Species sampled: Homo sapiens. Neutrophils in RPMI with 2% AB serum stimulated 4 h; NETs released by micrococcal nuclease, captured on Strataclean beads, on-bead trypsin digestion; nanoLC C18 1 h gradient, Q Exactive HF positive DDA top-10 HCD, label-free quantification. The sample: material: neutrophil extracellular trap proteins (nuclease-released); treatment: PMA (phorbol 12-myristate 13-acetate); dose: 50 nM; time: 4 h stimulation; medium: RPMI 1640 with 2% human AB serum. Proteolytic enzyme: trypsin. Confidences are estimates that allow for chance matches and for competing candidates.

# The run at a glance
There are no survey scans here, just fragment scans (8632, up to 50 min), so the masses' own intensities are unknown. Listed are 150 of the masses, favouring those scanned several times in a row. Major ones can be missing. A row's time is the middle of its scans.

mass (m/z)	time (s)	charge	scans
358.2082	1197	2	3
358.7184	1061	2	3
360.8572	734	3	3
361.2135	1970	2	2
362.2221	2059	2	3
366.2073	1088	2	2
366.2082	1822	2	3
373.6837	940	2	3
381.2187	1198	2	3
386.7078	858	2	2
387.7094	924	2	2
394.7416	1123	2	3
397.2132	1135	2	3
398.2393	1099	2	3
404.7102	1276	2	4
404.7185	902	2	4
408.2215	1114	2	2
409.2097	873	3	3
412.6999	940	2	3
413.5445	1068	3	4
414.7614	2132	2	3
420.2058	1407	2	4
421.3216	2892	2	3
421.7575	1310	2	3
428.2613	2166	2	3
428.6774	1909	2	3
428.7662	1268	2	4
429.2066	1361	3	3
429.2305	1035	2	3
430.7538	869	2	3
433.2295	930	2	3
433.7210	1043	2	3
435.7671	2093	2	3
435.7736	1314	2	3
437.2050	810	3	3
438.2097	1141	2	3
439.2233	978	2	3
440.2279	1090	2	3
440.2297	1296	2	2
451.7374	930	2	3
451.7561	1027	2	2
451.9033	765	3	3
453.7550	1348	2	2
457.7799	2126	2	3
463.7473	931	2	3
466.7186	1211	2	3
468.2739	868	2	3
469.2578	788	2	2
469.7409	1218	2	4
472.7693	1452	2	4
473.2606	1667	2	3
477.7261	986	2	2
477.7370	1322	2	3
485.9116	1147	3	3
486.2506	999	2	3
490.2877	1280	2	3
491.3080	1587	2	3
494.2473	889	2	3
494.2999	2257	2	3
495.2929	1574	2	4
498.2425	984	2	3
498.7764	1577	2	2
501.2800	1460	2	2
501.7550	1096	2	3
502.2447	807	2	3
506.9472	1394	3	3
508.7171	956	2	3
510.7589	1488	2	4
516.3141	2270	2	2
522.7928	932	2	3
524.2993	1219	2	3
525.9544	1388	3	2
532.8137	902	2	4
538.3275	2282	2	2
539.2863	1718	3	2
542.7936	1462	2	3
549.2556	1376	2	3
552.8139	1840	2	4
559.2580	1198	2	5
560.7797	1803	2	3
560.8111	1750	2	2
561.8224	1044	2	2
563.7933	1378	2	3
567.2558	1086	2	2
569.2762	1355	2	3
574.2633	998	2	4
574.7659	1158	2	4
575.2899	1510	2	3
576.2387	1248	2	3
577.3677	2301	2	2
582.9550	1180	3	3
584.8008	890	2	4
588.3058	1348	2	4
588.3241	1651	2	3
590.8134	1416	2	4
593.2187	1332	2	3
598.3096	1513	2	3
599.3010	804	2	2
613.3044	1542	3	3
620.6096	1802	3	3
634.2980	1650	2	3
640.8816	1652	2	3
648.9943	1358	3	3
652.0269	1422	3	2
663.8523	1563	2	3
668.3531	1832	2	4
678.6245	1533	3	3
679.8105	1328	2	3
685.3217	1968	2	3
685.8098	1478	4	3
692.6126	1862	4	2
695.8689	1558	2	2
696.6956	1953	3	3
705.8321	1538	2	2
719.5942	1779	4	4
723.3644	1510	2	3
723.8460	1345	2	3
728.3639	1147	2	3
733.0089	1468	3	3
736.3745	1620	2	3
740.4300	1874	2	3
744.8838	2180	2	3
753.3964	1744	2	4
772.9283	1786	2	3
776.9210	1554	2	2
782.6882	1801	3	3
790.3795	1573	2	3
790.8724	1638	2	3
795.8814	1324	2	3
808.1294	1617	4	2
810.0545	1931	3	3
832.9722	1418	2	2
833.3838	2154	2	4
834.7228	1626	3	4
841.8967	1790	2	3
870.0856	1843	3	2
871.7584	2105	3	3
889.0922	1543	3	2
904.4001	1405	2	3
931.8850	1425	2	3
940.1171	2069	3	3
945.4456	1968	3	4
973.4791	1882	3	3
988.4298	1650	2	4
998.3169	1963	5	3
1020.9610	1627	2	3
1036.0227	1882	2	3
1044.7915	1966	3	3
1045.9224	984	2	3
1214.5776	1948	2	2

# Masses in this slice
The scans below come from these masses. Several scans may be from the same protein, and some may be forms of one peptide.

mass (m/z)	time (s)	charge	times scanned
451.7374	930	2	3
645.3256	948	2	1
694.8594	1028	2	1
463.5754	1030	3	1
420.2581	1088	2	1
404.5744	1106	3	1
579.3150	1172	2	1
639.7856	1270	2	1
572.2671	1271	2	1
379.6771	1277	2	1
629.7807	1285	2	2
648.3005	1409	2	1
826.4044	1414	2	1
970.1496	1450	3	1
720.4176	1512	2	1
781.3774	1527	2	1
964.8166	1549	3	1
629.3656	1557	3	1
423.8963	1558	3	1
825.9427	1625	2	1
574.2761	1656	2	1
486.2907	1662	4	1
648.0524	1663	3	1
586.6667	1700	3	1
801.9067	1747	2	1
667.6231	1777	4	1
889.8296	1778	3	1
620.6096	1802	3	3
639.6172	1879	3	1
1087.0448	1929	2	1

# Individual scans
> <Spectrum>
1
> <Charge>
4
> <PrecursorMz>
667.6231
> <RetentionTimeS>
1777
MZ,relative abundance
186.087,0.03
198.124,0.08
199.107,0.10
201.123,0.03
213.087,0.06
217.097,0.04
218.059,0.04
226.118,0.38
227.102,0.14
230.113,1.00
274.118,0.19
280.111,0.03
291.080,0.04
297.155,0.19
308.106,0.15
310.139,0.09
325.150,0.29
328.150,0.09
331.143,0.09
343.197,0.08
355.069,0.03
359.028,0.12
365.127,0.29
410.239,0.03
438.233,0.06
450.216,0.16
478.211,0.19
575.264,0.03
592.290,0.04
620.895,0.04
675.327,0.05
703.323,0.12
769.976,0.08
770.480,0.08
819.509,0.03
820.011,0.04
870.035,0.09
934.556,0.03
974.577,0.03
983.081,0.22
Fragment assignments:
620.895  y11++
769.976  y14++ +GQL
819.509  y15++ +V
870.035  y16++ +T
934.556  y17++ +E
983.081  y18++ +P
308.106  b2 +FC[+57.0215]
365.127  b3 +G
478.211  b4 +L
575.264  b5 +P
703.323  b6 +Q
974.577  y18-NH3++
280.111  a2
450.216  a4
675.327  a6
310.139  int PET-H2O
328.150  int PET
331.143  int C[+57.0215]GL
770.480  y14++ isotope
820.011  y15++ isotope
Match: FC[+57.0215]GLPQPETVGQLGTVLRNLKLAR (probable)

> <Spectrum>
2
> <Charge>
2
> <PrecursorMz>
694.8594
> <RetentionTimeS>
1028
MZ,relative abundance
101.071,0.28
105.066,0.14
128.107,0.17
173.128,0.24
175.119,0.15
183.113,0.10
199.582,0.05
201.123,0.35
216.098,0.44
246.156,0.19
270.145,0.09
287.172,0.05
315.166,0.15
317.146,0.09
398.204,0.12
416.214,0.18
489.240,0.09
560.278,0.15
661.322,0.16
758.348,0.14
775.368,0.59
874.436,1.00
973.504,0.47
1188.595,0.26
Fragment assignments:
175.119  y1 +R
246.156  y2 +A
489.240  y4 +NE
560.278  y5 +A
661.322  y6 +T
775.368  y7 +N
874.436  y8 +V
973.504  y9 +V
1188.595  y11 +SQ
201.123  b2 +VT
416.214  b4 +SQ
758.348  y7-NH3
183.113  b2-H2O
270.145  b3-H2O
398.204  b4-H2O
173.128  a2
216.098  int SQ
315.166  int SQV
317.146  int TSQ
101.071  Imm-Q
Match: VTSQVVNTANEAR (secure)

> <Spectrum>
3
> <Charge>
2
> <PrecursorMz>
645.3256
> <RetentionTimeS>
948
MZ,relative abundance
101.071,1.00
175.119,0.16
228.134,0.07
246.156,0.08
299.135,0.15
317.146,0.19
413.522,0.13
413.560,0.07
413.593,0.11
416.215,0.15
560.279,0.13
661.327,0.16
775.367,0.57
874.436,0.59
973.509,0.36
Relative to scan 2, this peptide measures about 99.07 Da lighter. Recurring here: scan 2's y1, y2, y5, y6, y7, y8 and y9. Moved by the same mass: that scan's b4 to 317.146 (b3 here).
Fragment assignments:
175.119  y1 +R
246.156  y2 +A
560.279  y5 +ANE
661.327  y6 +T
775.367  y7 +N
874.436  y8 +V
973.509  y9 +V
317.146  b3 +TSQ
416.215  b4 +V
299.135  b3-H2O
228.134  int QV
101.071  Imm-Q
Match: TSQVVNTANEAR (secure)

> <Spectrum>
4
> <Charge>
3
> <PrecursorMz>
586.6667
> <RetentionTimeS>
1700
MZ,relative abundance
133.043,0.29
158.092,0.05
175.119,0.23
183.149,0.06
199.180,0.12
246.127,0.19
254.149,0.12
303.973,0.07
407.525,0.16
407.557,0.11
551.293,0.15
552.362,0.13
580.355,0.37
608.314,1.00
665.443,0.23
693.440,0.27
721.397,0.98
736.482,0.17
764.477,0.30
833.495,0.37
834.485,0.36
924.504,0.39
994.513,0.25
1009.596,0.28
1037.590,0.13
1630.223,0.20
Fragment assignments:
175.119  y1 +R
551.293  y4 +TQF
608.314  y5 +G
721.397  y6 +I
834.485  y7 +I
994.513  y8 +C[+57.0215]
580.355  b6
693.440  b7 +L
764.477  b8 +A
924.504  b9 +C[+57.0215]
1037.590  b10 +I
158.092  y1-NH3
552.362  a6
665.443  a7
736.482  a8
1009.596  a10
254.149  int VGP
133.043  Imm-C(cam)
Match: GRVGPLLAC[+57.0215]IIGTQFR (secure)

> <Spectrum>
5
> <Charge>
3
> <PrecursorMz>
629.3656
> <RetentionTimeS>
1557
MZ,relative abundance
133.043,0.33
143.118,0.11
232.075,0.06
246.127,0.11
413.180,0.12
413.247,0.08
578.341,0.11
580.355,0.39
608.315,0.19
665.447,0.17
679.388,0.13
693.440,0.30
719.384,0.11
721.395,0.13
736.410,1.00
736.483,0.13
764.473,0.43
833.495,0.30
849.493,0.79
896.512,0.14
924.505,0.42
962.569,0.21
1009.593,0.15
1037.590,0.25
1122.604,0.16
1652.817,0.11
Relative to scan 4, this peptide measures about 128.10 Da heavier. Shared peaks include that scan's b6, b7, b8, b9 and b10. Shifted by that mass: scan 4's y4 to 679.388 (y5 here), y5 to 736.410 (y6 here), y6 to 849.493 (y7 here), y7 to 962.569 (y8 here), y8 to 1122.604 (y9 here).
Fragment assignments:
578.341  y4
679.388  y5 +T
736.410  y6 +G
849.493  y7 +I
962.569  y8 +I
1122.604  y9 +C[+57.0215]
580.355  b6
693.440  b7 +L
764.473  b8 +A
924.505  b9 +C[+57.0215]
1037.590  b10 +I
719.384  y6-NH3
665.447  a7
736.483  a8
896.512  a9
1009.593  a10
232.075  int AC[+57.0215]
133.043  Imm-C(cam)
Match: GRVGPLLAC[+57.0215]IIGTQFRK (secure)

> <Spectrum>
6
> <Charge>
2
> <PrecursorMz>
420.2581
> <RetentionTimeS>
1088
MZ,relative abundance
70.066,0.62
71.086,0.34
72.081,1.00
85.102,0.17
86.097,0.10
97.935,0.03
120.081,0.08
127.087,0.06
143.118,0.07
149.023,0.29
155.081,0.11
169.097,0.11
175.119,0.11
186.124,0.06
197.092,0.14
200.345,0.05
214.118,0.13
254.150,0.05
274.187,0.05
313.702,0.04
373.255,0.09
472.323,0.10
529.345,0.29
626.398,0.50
Fragment assignments:
175.119  y1 +R
274.187  y2 +V
373.255  y3 +V
472.323  y4 +V
529.345  y5 +G
626.398  y6 +P
313.702  y6++
214.118  b2 +VN
197.092  b2-NH3
186.124  a2
127.087  int PG-CO
155.081  int PG
254.150  int PGV
70.066  Imm-P
72.081  Imm-V
Match: VNPGVVVR (secure)

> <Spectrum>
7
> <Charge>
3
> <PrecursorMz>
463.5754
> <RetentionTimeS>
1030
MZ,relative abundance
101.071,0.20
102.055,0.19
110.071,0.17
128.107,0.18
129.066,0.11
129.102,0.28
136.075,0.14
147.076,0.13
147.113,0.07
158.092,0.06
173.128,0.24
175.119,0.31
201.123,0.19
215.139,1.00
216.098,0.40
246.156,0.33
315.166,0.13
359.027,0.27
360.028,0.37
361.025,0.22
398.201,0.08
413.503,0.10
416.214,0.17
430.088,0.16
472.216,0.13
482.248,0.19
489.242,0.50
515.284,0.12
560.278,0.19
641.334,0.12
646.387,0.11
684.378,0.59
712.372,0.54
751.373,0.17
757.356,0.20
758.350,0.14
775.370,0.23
The same neutral mass as scan 2, at another charge and at about the same time. Shared peaks include that scan's b2, b4, y1, y2, y4, y5 and y7.
Fragment assignments:
175.119  y1 +R
246.156  y2 +A
489.242  y4 +NE
560.278  y5 +A
775.370  y7 +NT
201.123  b2 +VT
416.214  b4 +SQ
515.284  b5 +V
158.092  y1-NH3
472.216  y4-NH3
757.356  y7-H2O
398.201  b4-H2O
173.128  a2
315.166  int SQV
101.071  Imm-Q
102.055  Imm-E
Match: VTSQVVNTANEAR (secure)

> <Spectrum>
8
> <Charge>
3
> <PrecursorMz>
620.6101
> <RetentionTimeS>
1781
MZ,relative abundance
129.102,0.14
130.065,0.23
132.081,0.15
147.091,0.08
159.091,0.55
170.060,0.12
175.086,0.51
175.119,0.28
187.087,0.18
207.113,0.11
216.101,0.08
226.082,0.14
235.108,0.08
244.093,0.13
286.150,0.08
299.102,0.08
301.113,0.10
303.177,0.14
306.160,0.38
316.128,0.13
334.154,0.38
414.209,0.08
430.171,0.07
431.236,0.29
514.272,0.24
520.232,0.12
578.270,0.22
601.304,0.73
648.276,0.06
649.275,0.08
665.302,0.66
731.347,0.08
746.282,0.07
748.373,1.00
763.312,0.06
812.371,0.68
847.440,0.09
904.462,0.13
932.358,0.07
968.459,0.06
Fragment assignments:
175.119  y1 +R
303.177  y2 +Q
431.236  y3 +Q
578.270  y4 +M[+15.9949]
665.302  y5 +S
812.371  y6 +F
968.459  y8 +GV
334.154  b2 +FW
520.232  b3 +W
649.275  b4 +E
763.312  b5 +N
286.150  y2-NH3
414.209  y3-NH3
514.272  y4-CH4SO
601.304  y5-CH4SO
648.276  y5-NH3
748.373  y6-CH4SO
847.440  y7-CH4SO
904.462  y8-CH4SO
932.358  b7-NH3
306.160  a2
207.113  int FS-CO
226.082  int EN-H2O
235.108  int FS
244.093  int EN
301.113  int NEG
316.128  int WE
430.171  int WEN
159.091  Imm-W
Match: FWWENEGVFSM[+15.9949]QQR (secure)

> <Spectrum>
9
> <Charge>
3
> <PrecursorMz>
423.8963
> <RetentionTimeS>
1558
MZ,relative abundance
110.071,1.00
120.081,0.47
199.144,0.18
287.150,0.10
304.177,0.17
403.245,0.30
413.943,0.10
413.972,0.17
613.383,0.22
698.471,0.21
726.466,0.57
Fragment assignments:
304.177  b2 +FR
403.245  b3 +V
613.383  b5 +PL
726.466  b6 +L
287.150  b2-NH3
698.471  a6
110.071  Imm-H
120.081  Imm-F
Match: FRVPLLHC[+57.0215]DL (probable)

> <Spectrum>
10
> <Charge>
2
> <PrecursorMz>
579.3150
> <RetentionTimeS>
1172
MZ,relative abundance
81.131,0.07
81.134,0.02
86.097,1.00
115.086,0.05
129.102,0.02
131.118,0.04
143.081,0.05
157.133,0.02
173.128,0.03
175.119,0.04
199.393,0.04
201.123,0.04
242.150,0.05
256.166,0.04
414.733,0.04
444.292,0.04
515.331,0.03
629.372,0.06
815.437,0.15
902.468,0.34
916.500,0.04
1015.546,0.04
Fragment assignments:
175.119  y1 +R
444.292  y4 +GLV
515.331  y5 +A
629.372  y6 +N
815.437  y8 +GE
902.468  y9 +S
1015.546  y10 +I
143.081  b2 +AA
256.166  b3 +I
115.086  a2
173.128  int IS-CO
201.123  int IS
242.150  int AGL
86.097  Imm-L/I
Match: AAISGENAGLVR (secure)

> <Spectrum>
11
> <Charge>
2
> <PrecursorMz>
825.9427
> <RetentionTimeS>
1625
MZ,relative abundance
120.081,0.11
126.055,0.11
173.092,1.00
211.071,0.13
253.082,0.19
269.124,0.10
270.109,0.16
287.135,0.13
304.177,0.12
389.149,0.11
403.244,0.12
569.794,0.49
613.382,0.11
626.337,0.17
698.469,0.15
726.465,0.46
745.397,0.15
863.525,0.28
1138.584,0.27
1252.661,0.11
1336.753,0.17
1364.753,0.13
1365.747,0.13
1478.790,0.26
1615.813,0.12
Relative to scan 9, this peptide measures about 381.20 Da heavier. Recurring here: that scan's b2, b3, b5 and b6.
Fragment assignments:
173.092  y2 +PG
287.135  y3 +N
304.177  b2 +FR
403.244  b3 +V
613.382  b5 +PL
726.465  b6 +L
863.525  b7 +H
1138.584  b9 +C[+57.0215]D
569.794  b9++
626.337  b10++ +L
1364.753  b11 +I
1478.790  b12 +N
269.124  y3-H2O
270.109  y3-NH3
698.469  a6
1336.753  a11
389.149  int C[+57.0215]DL
120.081  Imm-F
1365.747  b11 isotope
Match: FRVPLLHC[+57.0215]DLINPG (secure)

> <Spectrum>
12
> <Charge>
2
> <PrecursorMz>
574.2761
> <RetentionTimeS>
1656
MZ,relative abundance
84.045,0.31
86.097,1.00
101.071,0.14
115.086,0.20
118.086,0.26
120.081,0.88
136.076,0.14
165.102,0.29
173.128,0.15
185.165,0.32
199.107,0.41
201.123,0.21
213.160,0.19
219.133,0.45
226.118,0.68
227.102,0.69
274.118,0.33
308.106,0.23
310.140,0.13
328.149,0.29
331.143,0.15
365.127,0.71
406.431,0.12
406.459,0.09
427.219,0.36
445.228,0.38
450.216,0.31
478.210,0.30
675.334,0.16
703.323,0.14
Relative to scan 1, this peptide measures about 1519.93 Da lighter. Recurring here: scan 1's b2, b3, b4 and b6.
Fragment assignments:
118.086  y1 +V
219.133  y2 +T
445.228  y4 +PE
308.106  b2 +FC[+57.0215]
365.127  b3 +G
478.210  b4 +L
703.323  b6 +PQ
201.123  y2-H2O
427.219  y4-H2O
450.216  a4
199.107  int PE-CO
226.118  int PQ
227.102  int PE
310.140  int PET-H2O
328.149  int PET
331.143  int C[+57.0215]GL
84.045  Imm-E-H2O
86.097  Imm-L/I
101.071  Imm-Q
120.081  Imm-F
Match: FC[+57.0215]GLPQPETV (secure)

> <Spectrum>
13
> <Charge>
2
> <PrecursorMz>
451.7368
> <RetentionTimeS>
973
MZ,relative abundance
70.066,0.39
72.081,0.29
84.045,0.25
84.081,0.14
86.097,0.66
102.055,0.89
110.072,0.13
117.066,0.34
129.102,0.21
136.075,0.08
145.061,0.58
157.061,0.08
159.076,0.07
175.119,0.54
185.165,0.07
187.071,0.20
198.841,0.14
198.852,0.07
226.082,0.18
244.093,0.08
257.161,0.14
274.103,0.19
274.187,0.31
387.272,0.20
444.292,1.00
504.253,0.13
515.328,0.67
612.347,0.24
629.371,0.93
Relative to scan 10, the neutral mass is about 255.16 Da lighter. Recurring here: that scan's y1, y4, y5 and y6.
Fragment assignments:
175.119  y1 +R
274.187  y2 +V
387.272  y3 +L
444.292  y4 +G
515.328  y5 +A
629.371  y6 +N
145.061  b2 +SG
274.103  b3 +E
257.161  y2-NH3
612.347  y6-NH3
117.066  a2
159.076  int GE-CO
187.071  int GE
226.082  int EN-H2O
244.093  int EN
72.081  Imm-V
84.045  Imm-E-H2O
86.097  Imm-L/I
102.055  Imm-E
Match: SGENAGLVR (secure)

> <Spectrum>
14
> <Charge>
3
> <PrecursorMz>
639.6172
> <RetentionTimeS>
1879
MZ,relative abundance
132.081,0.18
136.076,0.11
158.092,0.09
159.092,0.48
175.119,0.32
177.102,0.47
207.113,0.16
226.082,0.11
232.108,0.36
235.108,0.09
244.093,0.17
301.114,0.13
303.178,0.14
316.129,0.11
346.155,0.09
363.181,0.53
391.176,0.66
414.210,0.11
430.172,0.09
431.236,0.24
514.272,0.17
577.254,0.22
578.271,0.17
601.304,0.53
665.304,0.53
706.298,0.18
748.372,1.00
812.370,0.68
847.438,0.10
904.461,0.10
Compared with scan 8, the neutral mass is about 57.02 Da heavier. The peaks in common include scan 8's y1, y2, y3, y4, y5 and y6. Shifted by that mass: scan 8's b2 to 391.176, b3 to 577.254, b4 to 706.298.
Fragment assignments:
175.119  y1 +R
303.178  y2 +Q
431.236  y3 +Q
578.271  y4 +M[+15.9949]
665.304  y5 +S
812.370  y6 +F
391.176  b2 +[+57.0215]-FW
577.254  b3 +W
706.298  b4 +E
158.092  y1-NH3
414.210  y3-NH3
514.272  y4-CH4SO
601.304  y5-CH4SO
748.372  y6-CH4SO
847.438  y7-CH4SO
904.461  y8-CH4SO
177.102  a1
363.181  a2
207.113  int FS-CO
226.082  int EN-H2O
235.108  int FS
244.093  int EN
301.114  int NEG
316.129  int WE
430.172  int WEN
159.092  Imm-W
Match: [+57.0215]-FWWENEGVFSM[+15.9949]QQR (favoured)

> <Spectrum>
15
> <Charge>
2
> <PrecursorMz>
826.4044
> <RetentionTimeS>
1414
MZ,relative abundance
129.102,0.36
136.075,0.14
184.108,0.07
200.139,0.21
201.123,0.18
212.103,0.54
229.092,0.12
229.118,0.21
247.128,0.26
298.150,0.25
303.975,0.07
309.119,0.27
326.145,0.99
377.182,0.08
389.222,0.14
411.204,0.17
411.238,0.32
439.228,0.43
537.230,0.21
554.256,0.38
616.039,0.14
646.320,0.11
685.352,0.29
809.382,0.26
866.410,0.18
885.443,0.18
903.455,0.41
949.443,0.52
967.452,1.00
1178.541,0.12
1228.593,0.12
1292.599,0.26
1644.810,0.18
Fragment assignments:
247.128  y2 +DI
685.352  y6
389.222  b3 +KLM[+15.9949]
646.320  b5 +EQ
809.382  b6 +Y
866.410  b7 +G
967.452  b8 +T
1178.541  b10 +PN
1292.599  b11 +N
229.118  y2-H2O
903.455  b8-CH4SO
949.443  b8-H2O
1228.593  b11-CH4SO
326.145  int PNN
439.228  int PNNI
554.256  int PNNID
136.075  Imm-Y
Match: KLM[+15.9949]EQYGTPNNIDI (secure)

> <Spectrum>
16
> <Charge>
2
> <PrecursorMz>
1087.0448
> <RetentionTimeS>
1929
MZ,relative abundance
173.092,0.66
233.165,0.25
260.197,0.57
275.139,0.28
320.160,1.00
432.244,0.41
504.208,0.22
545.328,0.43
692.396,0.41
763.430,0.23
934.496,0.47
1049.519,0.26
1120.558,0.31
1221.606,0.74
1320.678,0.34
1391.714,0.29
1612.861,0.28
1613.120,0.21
Fragment assignments:
260.197  y2 +IK
432.244  y4 +GD
545.328  y5 +I
692.396  y6 +F
763.430  y7 +A
934.496  y9 +GN
1049.519  y10 +D
1120.558  y11 +A
1221.606  y12 +T
1320.678  y13 +V
1391.714  y14 +A
173.092  b2 +TA
320.160  b3 +F
Match: TAFISDFAVTADGNAFIGDIK (secure)

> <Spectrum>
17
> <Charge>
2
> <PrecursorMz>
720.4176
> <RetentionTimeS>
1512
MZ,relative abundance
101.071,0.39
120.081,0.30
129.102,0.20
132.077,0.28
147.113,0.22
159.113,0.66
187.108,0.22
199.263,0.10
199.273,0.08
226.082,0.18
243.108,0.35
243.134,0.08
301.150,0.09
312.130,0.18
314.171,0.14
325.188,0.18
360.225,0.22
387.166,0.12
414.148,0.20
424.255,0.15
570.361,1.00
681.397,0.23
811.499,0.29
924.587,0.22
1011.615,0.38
Fragment assignments: none
Match: not identified

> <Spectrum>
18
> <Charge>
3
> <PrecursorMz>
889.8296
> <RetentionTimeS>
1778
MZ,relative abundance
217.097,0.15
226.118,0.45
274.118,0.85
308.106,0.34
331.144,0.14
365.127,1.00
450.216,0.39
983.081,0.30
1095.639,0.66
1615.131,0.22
Same neutral mass as scan 1, at another charge and at about the same time. Recurring here: that scan's b2, b3 and y18++.
Fragment assignments:
983.081  y18++
1095.639  y20++ +PQ
308.106  b2 +FC[+57.0215]
365.127  b3 +G
226.118  int PQ
331.144  int C[+57.0215]GL
Match: FC[+57.0215]GLPQPETVGQLGTVLRNLKLAR (uncertain)

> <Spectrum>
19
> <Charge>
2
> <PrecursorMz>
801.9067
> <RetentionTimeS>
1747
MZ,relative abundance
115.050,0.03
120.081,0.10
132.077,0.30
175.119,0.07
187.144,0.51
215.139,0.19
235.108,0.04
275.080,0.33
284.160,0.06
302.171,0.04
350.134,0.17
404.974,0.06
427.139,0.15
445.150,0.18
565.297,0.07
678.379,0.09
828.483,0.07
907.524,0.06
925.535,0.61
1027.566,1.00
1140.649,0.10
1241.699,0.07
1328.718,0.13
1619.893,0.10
Fragment assignments:
175.119  y1 +R
1027.566  y9
1140.649  y10 +L
1241.699  y11 +T
1328.718  y12 +S
275.080  b2 +NC[+57.0215]
445.150  b4-H2O
187.144  int TL-CO
215.139  int TL
284.160  int STL-H2O
302.171  int STL
Match: NC[+57.0215]STLPALNLASWR (probable)

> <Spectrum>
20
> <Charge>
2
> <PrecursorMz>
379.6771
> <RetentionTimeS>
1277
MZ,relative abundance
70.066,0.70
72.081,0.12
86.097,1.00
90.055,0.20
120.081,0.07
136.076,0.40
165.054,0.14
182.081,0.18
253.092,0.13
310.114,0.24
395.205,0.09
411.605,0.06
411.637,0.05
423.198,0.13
Fragment assignments:
182.081  y1 +Y
253.092  b2 +DH
310.114  b3 +G
423.198  b4 +L
395.205  a4
70.066  Imm-P
86.097  Imm-L/I
136.076  Imm-Y
Match: DHGLPGY (probable)

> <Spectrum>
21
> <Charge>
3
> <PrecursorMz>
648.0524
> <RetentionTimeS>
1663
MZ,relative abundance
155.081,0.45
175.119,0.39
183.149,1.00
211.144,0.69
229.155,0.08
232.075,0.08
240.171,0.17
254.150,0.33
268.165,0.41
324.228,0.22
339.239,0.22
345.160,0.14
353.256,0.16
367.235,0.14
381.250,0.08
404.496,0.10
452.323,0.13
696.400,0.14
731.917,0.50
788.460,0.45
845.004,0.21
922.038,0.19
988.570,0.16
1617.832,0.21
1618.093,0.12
Fragment assignments:
175.119  y1 +R
696.400  y11++
731.917  y12++ +A
788.460  y13++ +L
845.004  y14++ +L
922.038  y16++ +GP
254.150  b3 +VGP
367.235  b4 +L
988.570  y8-NH3
339.239  a4
268.165  int GPL
324.228  int PLL
345.160  int LAC[+57.0215]
381.250  int GPLL
Match: VGPLLAC[+57.0215]IIGTQFRKLR (probable)

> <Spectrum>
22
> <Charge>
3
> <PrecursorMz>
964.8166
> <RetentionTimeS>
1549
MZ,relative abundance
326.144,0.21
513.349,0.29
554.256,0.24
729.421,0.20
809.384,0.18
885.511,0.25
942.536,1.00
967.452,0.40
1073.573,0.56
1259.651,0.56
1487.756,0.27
Compared with scan 15, the neutral mass is about 1240.63 Da heavier. Shared peaks include that scan's b6 and b8. Shifted by that mass: that scan's y2 to 1487.756 (y13 here).
Fragment assignments:
513.349  y4
729.421  y6 +SE
885.511  y8 +GV
942.536  y9 +G
1073.573  y10 +M
1259.651  y11 +W
1487.756  y13 +DI
809.384  b6
967.452  b8 +GT
326.144  int PNN
554.256  int PNNID
Match: KLM[+15.9949]EQYGTPNNIDIWMGGVSEPLKR (probable)

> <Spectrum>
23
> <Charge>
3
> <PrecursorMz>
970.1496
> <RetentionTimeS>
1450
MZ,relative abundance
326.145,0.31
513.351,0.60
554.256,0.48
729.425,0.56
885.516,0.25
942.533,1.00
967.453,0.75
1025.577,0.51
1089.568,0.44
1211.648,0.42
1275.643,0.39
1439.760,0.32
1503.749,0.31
Compared with scan 22, the neutral mass is about 16.00 Da heavier. The peaks in common include that scan's b8, y4, y6, y8 and y9. Moved by the same mass: that scan's y10 to 1089.568, y11 to 1275.643, y13 to 1503.749.
Fragment assignments:
513.351  y4
729.425  y6 +SE
885.516  y8 +GV
942.533  y9 +G
1089.568  y10 +M[+15.9949]
1275.643  y11 +W
1503.749  y13 +DI
967.453  b8
1025.577  y10-CH4SO
1211.648  y11-CH4SO
1439.760  y13-CH4SO
326.145  int PNN
554.256  int PNNID
Match: KLM[+15.9949]EQYGTPNNIDIWM[+15.9949]GGVSEPLKR (probable)

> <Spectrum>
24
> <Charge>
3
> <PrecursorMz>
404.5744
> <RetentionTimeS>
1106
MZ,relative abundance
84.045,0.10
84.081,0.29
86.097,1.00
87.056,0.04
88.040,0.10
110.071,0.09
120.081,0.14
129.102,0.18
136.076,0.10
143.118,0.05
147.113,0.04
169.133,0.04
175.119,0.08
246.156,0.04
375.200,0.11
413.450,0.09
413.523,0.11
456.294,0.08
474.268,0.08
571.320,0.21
Fragment assignments:
175.119  y1 +R
246.156  y2 +A
375.200  y3 +E
474.268  y4 +V
571.320  y5 +P
84.045  Imm-E-H2O
84.081  Imm-K-NH3
86.097  Imm-L/I
Match: KLQGTLPVEAR (secure)

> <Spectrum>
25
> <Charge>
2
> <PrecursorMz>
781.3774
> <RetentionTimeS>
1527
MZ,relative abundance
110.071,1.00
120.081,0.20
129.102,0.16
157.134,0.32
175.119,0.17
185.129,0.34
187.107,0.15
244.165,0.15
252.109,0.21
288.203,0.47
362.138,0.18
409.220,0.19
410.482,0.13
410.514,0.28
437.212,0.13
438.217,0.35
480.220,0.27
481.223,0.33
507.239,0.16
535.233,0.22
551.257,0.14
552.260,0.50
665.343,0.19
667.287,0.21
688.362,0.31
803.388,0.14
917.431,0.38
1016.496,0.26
Fragment assignments:
175.119  y1 +R
288.203  y2 +L
688.362  y6
803.388  y7 +D
917.431  y8 +N
1016.496  y9 +V
185.129  b2 +AL
157.134  a2
362.138  int VDM[+15.9949]
Match: ALVDM[+15.9949]VNDGVEDLR (secure)

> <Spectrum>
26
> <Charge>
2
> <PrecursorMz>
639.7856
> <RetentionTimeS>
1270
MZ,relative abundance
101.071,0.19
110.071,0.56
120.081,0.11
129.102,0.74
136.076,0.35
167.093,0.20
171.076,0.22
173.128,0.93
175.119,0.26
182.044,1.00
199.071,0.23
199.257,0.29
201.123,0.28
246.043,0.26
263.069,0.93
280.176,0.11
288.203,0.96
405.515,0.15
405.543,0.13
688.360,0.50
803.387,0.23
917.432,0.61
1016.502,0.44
Relative to scan 25, this peptide measures about 283.18 Da lighter. Shared peaks include scan 25's y1, y2, y6, y7, y8 and y9.
Fragment assignments:
175.119  y1 +R
288.203  y2 +L
688.360  y6
803.387  y7 +D
917.432  y8 +N
1016.502  y9 +V
263.069  b2 +DM[+15.9949]
199.071  b2-CH4SO
Match: DM[+15.9949]VNDGVEDLR (secure)

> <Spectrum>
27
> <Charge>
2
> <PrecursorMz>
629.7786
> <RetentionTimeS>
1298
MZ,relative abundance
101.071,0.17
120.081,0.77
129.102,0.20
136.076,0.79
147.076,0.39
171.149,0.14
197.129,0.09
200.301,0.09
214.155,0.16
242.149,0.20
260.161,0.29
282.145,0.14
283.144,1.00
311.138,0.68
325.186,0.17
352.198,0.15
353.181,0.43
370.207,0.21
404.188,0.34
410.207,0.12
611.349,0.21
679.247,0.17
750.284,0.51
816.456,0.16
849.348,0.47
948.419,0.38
Fragment assignments:
404.188  y3 +NRD
679.247  y5 +C[+57.0215]D
750.284  y6 +A
849.348  y7 +V
948.419  y8 +V
311.138  b2 +FY
410.207  b3 +V
283.144  a2
120.081  Imm-F
136.076  Imm-Y
Match: FYVVAC[+57.0215]DNRD (secure)

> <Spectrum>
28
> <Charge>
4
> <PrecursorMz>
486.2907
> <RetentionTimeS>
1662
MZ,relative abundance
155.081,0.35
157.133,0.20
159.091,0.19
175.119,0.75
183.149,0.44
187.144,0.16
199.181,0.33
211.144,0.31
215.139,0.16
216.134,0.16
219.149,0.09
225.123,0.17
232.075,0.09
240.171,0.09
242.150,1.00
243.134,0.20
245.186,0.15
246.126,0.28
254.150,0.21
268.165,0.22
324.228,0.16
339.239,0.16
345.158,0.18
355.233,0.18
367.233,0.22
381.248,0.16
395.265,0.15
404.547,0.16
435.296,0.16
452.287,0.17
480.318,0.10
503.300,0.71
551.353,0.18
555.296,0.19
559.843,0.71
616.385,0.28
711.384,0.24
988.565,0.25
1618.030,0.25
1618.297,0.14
Same neutral mass as scan 21, at another charge and at about the same time. Shared peaks include that scan's b3, b4 and y1.
Fragment assignments:
175.119  y1 +R
503.300  y8++
559.843  y9++ +I
616.385  y10++ +I
254.150  b3 +VGP
367.233  b4 +L
480.318  b5 +L
551.353  b6 +A
711.384  b7 +C[+57.0215]
988.565  y8-NH3
339.239  a4
268.165  int GPL
324.228  int PLL
345.158  int LAC[+57.0215]
381.248  int GPLL
395.265  int PLLA
555.296  int PLLAC[+57.0215]
Match: VGPLLAC[+57.0215]IIGTQFRKLR (secure)

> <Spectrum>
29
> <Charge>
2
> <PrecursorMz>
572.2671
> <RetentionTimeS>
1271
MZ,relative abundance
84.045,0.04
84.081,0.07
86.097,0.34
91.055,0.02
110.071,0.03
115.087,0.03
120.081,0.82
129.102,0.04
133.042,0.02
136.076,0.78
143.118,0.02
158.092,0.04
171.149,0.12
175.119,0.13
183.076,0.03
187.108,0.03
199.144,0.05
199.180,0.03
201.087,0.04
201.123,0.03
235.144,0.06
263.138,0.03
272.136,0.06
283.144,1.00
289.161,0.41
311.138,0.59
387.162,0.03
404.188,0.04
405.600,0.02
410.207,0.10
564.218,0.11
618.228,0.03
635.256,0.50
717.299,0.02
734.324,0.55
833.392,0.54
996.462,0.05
Against scan 27, the neutral mass is about 115.02 Da lighter. Shared peaks include that scan's b2 and b3. Shifted by that mass: that scan's y3 to 289.161 (y2 here), y5 to 564.218 (y4 here), y6 to 635.256 (y5 here), y7 to 734.324 (y6 here), y8 to 833.392 (y7 here).
Fragment assignments:
175.119  y1 +R
289.161  y2 +N
404.188  y3 +D
564.218  y4 +C[+57.0215]
635.256  y5 +A
734.324  y6 +V
833.392  y7 +V
996.462  y8 +Y
311.138  b2 +FY
410.207  b3 +V
158.092  y1-NH3
272.136  y2-NH3
387.162  y3-NH3
618.228  y5-NH3
717.299  y6-NH3
283.144  a2
171.149  int VV-CO
199.144  int VV
235.144  int YV-CO
263.138  int YV
120.081  Imm-F
133.042  Imm-C(cam)
136.076  Imm-Y
Match: FYVVAC[+57.0215]DNR (secure)

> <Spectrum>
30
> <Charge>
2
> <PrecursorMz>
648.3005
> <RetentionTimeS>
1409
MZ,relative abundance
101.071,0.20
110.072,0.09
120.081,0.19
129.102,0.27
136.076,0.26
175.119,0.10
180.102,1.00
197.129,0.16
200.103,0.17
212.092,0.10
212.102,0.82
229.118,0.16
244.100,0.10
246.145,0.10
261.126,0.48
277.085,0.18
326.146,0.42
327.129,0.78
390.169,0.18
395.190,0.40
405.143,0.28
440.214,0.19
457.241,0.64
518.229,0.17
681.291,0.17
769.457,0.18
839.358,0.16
Fragment assignments:
246.145  y2 +NI
457.241  y4 +PN
261.126  b2 +LM[+15.9949]
390.169  b3 +E
518.229  b4 +Q
681.291  b5 +Y
839.358  b7 +GT
229.118  y2-NH3
440.214  y4-NH3
197.129  b2-CH4SO
326.146  int PNN
405.143  int M[+15.9949]EQ
101.071  Imm-Q
136.076  Imm-Y
Match: LM[+15.9949]EQYGTPNNI (secure)

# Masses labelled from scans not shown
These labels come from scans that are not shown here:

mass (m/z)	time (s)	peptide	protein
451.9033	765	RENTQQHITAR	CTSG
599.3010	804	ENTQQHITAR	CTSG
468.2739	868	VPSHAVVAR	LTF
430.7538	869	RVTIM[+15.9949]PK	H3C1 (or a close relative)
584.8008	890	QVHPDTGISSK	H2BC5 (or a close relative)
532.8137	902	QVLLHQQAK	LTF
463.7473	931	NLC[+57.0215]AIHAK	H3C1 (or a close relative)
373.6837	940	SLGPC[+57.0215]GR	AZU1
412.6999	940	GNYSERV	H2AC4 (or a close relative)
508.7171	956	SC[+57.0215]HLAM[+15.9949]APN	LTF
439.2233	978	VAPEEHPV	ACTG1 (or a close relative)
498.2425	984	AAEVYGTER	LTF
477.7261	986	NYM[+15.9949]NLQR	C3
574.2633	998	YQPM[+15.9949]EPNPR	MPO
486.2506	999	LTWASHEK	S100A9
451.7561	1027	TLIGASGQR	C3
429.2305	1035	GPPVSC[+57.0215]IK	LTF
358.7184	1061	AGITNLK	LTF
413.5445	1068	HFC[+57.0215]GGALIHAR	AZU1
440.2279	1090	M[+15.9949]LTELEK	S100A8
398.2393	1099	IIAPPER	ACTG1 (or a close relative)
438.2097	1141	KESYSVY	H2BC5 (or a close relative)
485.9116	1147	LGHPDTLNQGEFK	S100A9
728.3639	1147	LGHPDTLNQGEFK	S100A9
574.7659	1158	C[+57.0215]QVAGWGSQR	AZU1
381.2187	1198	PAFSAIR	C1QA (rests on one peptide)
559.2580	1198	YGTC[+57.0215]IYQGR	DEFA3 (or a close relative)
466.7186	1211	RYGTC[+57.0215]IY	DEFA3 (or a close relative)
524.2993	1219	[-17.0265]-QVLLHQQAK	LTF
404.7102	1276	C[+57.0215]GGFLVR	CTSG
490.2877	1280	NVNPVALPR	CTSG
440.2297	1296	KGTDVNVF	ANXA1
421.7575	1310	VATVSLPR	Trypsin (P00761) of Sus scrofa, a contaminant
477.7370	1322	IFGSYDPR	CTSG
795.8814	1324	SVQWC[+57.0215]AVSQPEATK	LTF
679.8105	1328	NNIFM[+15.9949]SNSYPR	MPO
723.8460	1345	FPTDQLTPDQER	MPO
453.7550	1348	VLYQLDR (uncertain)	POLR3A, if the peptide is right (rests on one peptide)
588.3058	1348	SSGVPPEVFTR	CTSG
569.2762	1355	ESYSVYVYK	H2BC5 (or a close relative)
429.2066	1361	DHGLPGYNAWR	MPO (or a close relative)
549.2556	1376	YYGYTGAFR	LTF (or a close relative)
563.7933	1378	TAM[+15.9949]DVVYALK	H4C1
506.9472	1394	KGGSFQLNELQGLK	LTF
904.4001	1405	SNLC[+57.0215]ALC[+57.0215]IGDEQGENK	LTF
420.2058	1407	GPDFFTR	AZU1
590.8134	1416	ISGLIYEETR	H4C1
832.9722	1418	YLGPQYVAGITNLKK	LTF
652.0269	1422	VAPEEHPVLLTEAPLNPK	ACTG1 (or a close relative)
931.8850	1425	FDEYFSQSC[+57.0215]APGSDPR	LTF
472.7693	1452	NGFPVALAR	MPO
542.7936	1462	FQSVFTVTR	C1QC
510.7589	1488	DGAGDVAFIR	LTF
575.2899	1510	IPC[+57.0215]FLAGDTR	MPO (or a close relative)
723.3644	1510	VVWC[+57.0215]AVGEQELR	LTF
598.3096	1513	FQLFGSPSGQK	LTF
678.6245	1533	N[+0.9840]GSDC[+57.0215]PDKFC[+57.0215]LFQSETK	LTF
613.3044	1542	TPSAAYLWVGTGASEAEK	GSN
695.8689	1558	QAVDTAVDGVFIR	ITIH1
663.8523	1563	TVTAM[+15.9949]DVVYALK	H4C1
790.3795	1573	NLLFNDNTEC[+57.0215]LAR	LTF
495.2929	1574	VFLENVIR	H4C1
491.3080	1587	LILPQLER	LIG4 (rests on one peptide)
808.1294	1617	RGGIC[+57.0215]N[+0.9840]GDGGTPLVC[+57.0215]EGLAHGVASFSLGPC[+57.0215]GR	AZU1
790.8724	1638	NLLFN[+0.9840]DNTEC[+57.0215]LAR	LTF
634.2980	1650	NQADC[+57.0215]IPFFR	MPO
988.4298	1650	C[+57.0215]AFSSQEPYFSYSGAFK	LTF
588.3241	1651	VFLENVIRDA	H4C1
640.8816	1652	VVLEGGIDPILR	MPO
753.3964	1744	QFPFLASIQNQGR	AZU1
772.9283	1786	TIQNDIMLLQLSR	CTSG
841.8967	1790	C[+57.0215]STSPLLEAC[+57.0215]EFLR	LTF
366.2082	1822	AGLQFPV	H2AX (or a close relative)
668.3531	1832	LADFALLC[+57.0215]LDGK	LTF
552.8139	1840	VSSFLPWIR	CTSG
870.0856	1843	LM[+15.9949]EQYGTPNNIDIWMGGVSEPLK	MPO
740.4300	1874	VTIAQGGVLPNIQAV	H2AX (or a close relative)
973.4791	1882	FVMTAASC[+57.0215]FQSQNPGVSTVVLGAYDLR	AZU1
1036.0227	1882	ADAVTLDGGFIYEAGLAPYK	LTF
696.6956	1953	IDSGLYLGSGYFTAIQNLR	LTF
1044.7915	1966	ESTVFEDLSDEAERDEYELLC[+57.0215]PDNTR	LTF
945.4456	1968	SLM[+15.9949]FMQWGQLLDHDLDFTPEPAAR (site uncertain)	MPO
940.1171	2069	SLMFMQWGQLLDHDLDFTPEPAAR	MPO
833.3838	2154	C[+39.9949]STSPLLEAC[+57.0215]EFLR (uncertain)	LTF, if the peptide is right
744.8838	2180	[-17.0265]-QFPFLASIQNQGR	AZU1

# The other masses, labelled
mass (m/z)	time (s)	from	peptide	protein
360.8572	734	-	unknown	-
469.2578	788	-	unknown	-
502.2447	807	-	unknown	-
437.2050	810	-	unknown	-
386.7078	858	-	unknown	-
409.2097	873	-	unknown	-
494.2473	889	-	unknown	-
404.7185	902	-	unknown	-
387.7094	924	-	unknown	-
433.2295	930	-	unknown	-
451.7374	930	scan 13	SGENAGLVR	ITIH1
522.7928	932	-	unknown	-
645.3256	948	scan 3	TSQVVNTANEAR	ITIH1
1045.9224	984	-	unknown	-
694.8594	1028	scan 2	VTSQVVNTANEAR	ITIH1
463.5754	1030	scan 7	VTSQVVNTANEAR	ITIH1
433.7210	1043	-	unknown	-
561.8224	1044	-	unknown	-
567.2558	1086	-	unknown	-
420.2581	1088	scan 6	VNPGVVVR	BPI
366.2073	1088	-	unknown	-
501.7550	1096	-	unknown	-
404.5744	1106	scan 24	KLQGTLPVEAR	C5
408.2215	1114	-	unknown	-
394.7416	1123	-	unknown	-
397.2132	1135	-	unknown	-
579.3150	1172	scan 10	AAISGENAGLVR	ITIH1
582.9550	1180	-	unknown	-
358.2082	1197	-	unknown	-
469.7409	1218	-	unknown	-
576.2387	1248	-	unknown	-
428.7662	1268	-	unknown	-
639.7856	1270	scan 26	DM[+15.9949]VNDGVEDLR	GSTP1
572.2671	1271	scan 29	FYVVAC[+57.0215]DNR	RNASE3
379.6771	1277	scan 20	DHGLPGY	MPO (or a close relative)
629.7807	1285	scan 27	FYVVAC[+57.0215]DNRD	RNASE3
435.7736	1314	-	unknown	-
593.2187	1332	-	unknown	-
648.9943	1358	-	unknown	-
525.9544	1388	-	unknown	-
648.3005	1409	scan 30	LM[+15.9949]EQYGTPNNI	MPO
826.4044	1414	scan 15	KLM[+15.9949]EQYGTPNNIDI	MPO
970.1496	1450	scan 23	KLM[+15.9949]EQYGTPNNIDIWM[+15.9949]GGVSEPLKR	MPO
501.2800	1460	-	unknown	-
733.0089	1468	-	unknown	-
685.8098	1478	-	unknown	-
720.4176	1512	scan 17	unknown	-
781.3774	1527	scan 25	ALVDM[+15.9949]VNDGVEDLR	GSTP1
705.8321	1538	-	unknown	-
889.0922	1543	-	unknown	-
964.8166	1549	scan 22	KLM[+15.9949]EQYGTPNNIDIWMGGVSEPLKR	MPO
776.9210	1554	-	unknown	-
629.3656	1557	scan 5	GRVGPLLAC[+57.0215]IIGTQFRK	MPO
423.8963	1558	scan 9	FRVPLLHC[+57.0215]DL	RNASE3
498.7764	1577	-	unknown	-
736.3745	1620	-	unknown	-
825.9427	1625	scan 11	FRVPLLHC[+57.0215]DLINPG	RNASE3
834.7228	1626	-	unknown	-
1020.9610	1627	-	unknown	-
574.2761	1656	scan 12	FC[+57.0215]GLPQPETV	MPO
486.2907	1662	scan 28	VGPLLAC[+57.0215]IIGTQFRKLR	MPO
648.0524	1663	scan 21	VGPLLAC[+57.0215]IIGTQFRKLR	MPO
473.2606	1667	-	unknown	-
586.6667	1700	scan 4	GRVGPLLAC[+57.0215]IIGTQFR	MPO
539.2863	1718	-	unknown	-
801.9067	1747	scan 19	NC[+57.0215]STLPALNLASWR	MPO
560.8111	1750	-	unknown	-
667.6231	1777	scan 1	FC[+57.0215]GLPQPETVGQLGTVLRNLKLAR	MPO
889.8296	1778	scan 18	FC[+57.0215]GLPQPETVGQLGTVLRNLKLAR (uncertain)	MPO, if the peptide is right
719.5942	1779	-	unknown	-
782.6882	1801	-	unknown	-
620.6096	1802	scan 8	FWWENEGVFSM[+15.9949]QQR	MPO
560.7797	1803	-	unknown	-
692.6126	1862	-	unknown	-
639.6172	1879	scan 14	[+57.0215]-FWWENEGVFSM[+15.9949]QQR (uncertain)	MPO, if the peptide is right
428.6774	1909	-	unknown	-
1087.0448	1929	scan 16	TAFISDFAVTADGNAFIGDIK	ITIH1
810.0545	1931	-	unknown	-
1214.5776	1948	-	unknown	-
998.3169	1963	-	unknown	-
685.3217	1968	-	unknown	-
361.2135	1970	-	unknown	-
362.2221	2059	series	likely an ethoxylated polymer, in a series with steps of C2H4O	-
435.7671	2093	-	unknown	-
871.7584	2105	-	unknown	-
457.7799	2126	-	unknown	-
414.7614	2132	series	likely an ethoxylated polymer, in a series with steps of C2H4O	-
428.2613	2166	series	likely an ethoxylated polymer, in a series with steps of C2H4O	-
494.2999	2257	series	likely an ethoxylated polymer, in a series with steps of C2H4O	-
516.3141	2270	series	likely an ethoxylated polymer, in a series with steps of C2H4O	-
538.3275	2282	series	likely an ethoxylated polymer, in a series with steps of C2H4O	-
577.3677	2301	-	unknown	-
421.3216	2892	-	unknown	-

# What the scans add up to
- Scans 1, 4, 5, 8, 12, 15, 19, 20, 21, 22, 23, 28 and 30: 11 peptides of Myeloperoxidase (MPO, P05164). These scans cover residues 593-599, 605-653, 655-673, 678-691 and 729-742 of its 745 residues. 1 of the peptides could also come from a close relative. Scans 14 and 18 may belong here too.
- Scans 2, 3, 7, 10, 13 and 16: 5 peptides of Inter-alpha-trypsin inhibitor heavy chain H1 (ITIH1, P19827). These scans cover residues 71-83, 94-114 and 126-137 of its 911 residues.
- Scans 9, 11, 27 and 29: 4 peptides of Eosinophil cationic protein (RNASE3, P12724). These scans cover residues 103-116 and 133-142 of its 160 residues.
- Scans 25 and 26: 2 peptides of Glutathione S-transferase P (GSTP1, P09211). These scans cover residues 88-101 of its 210 residues.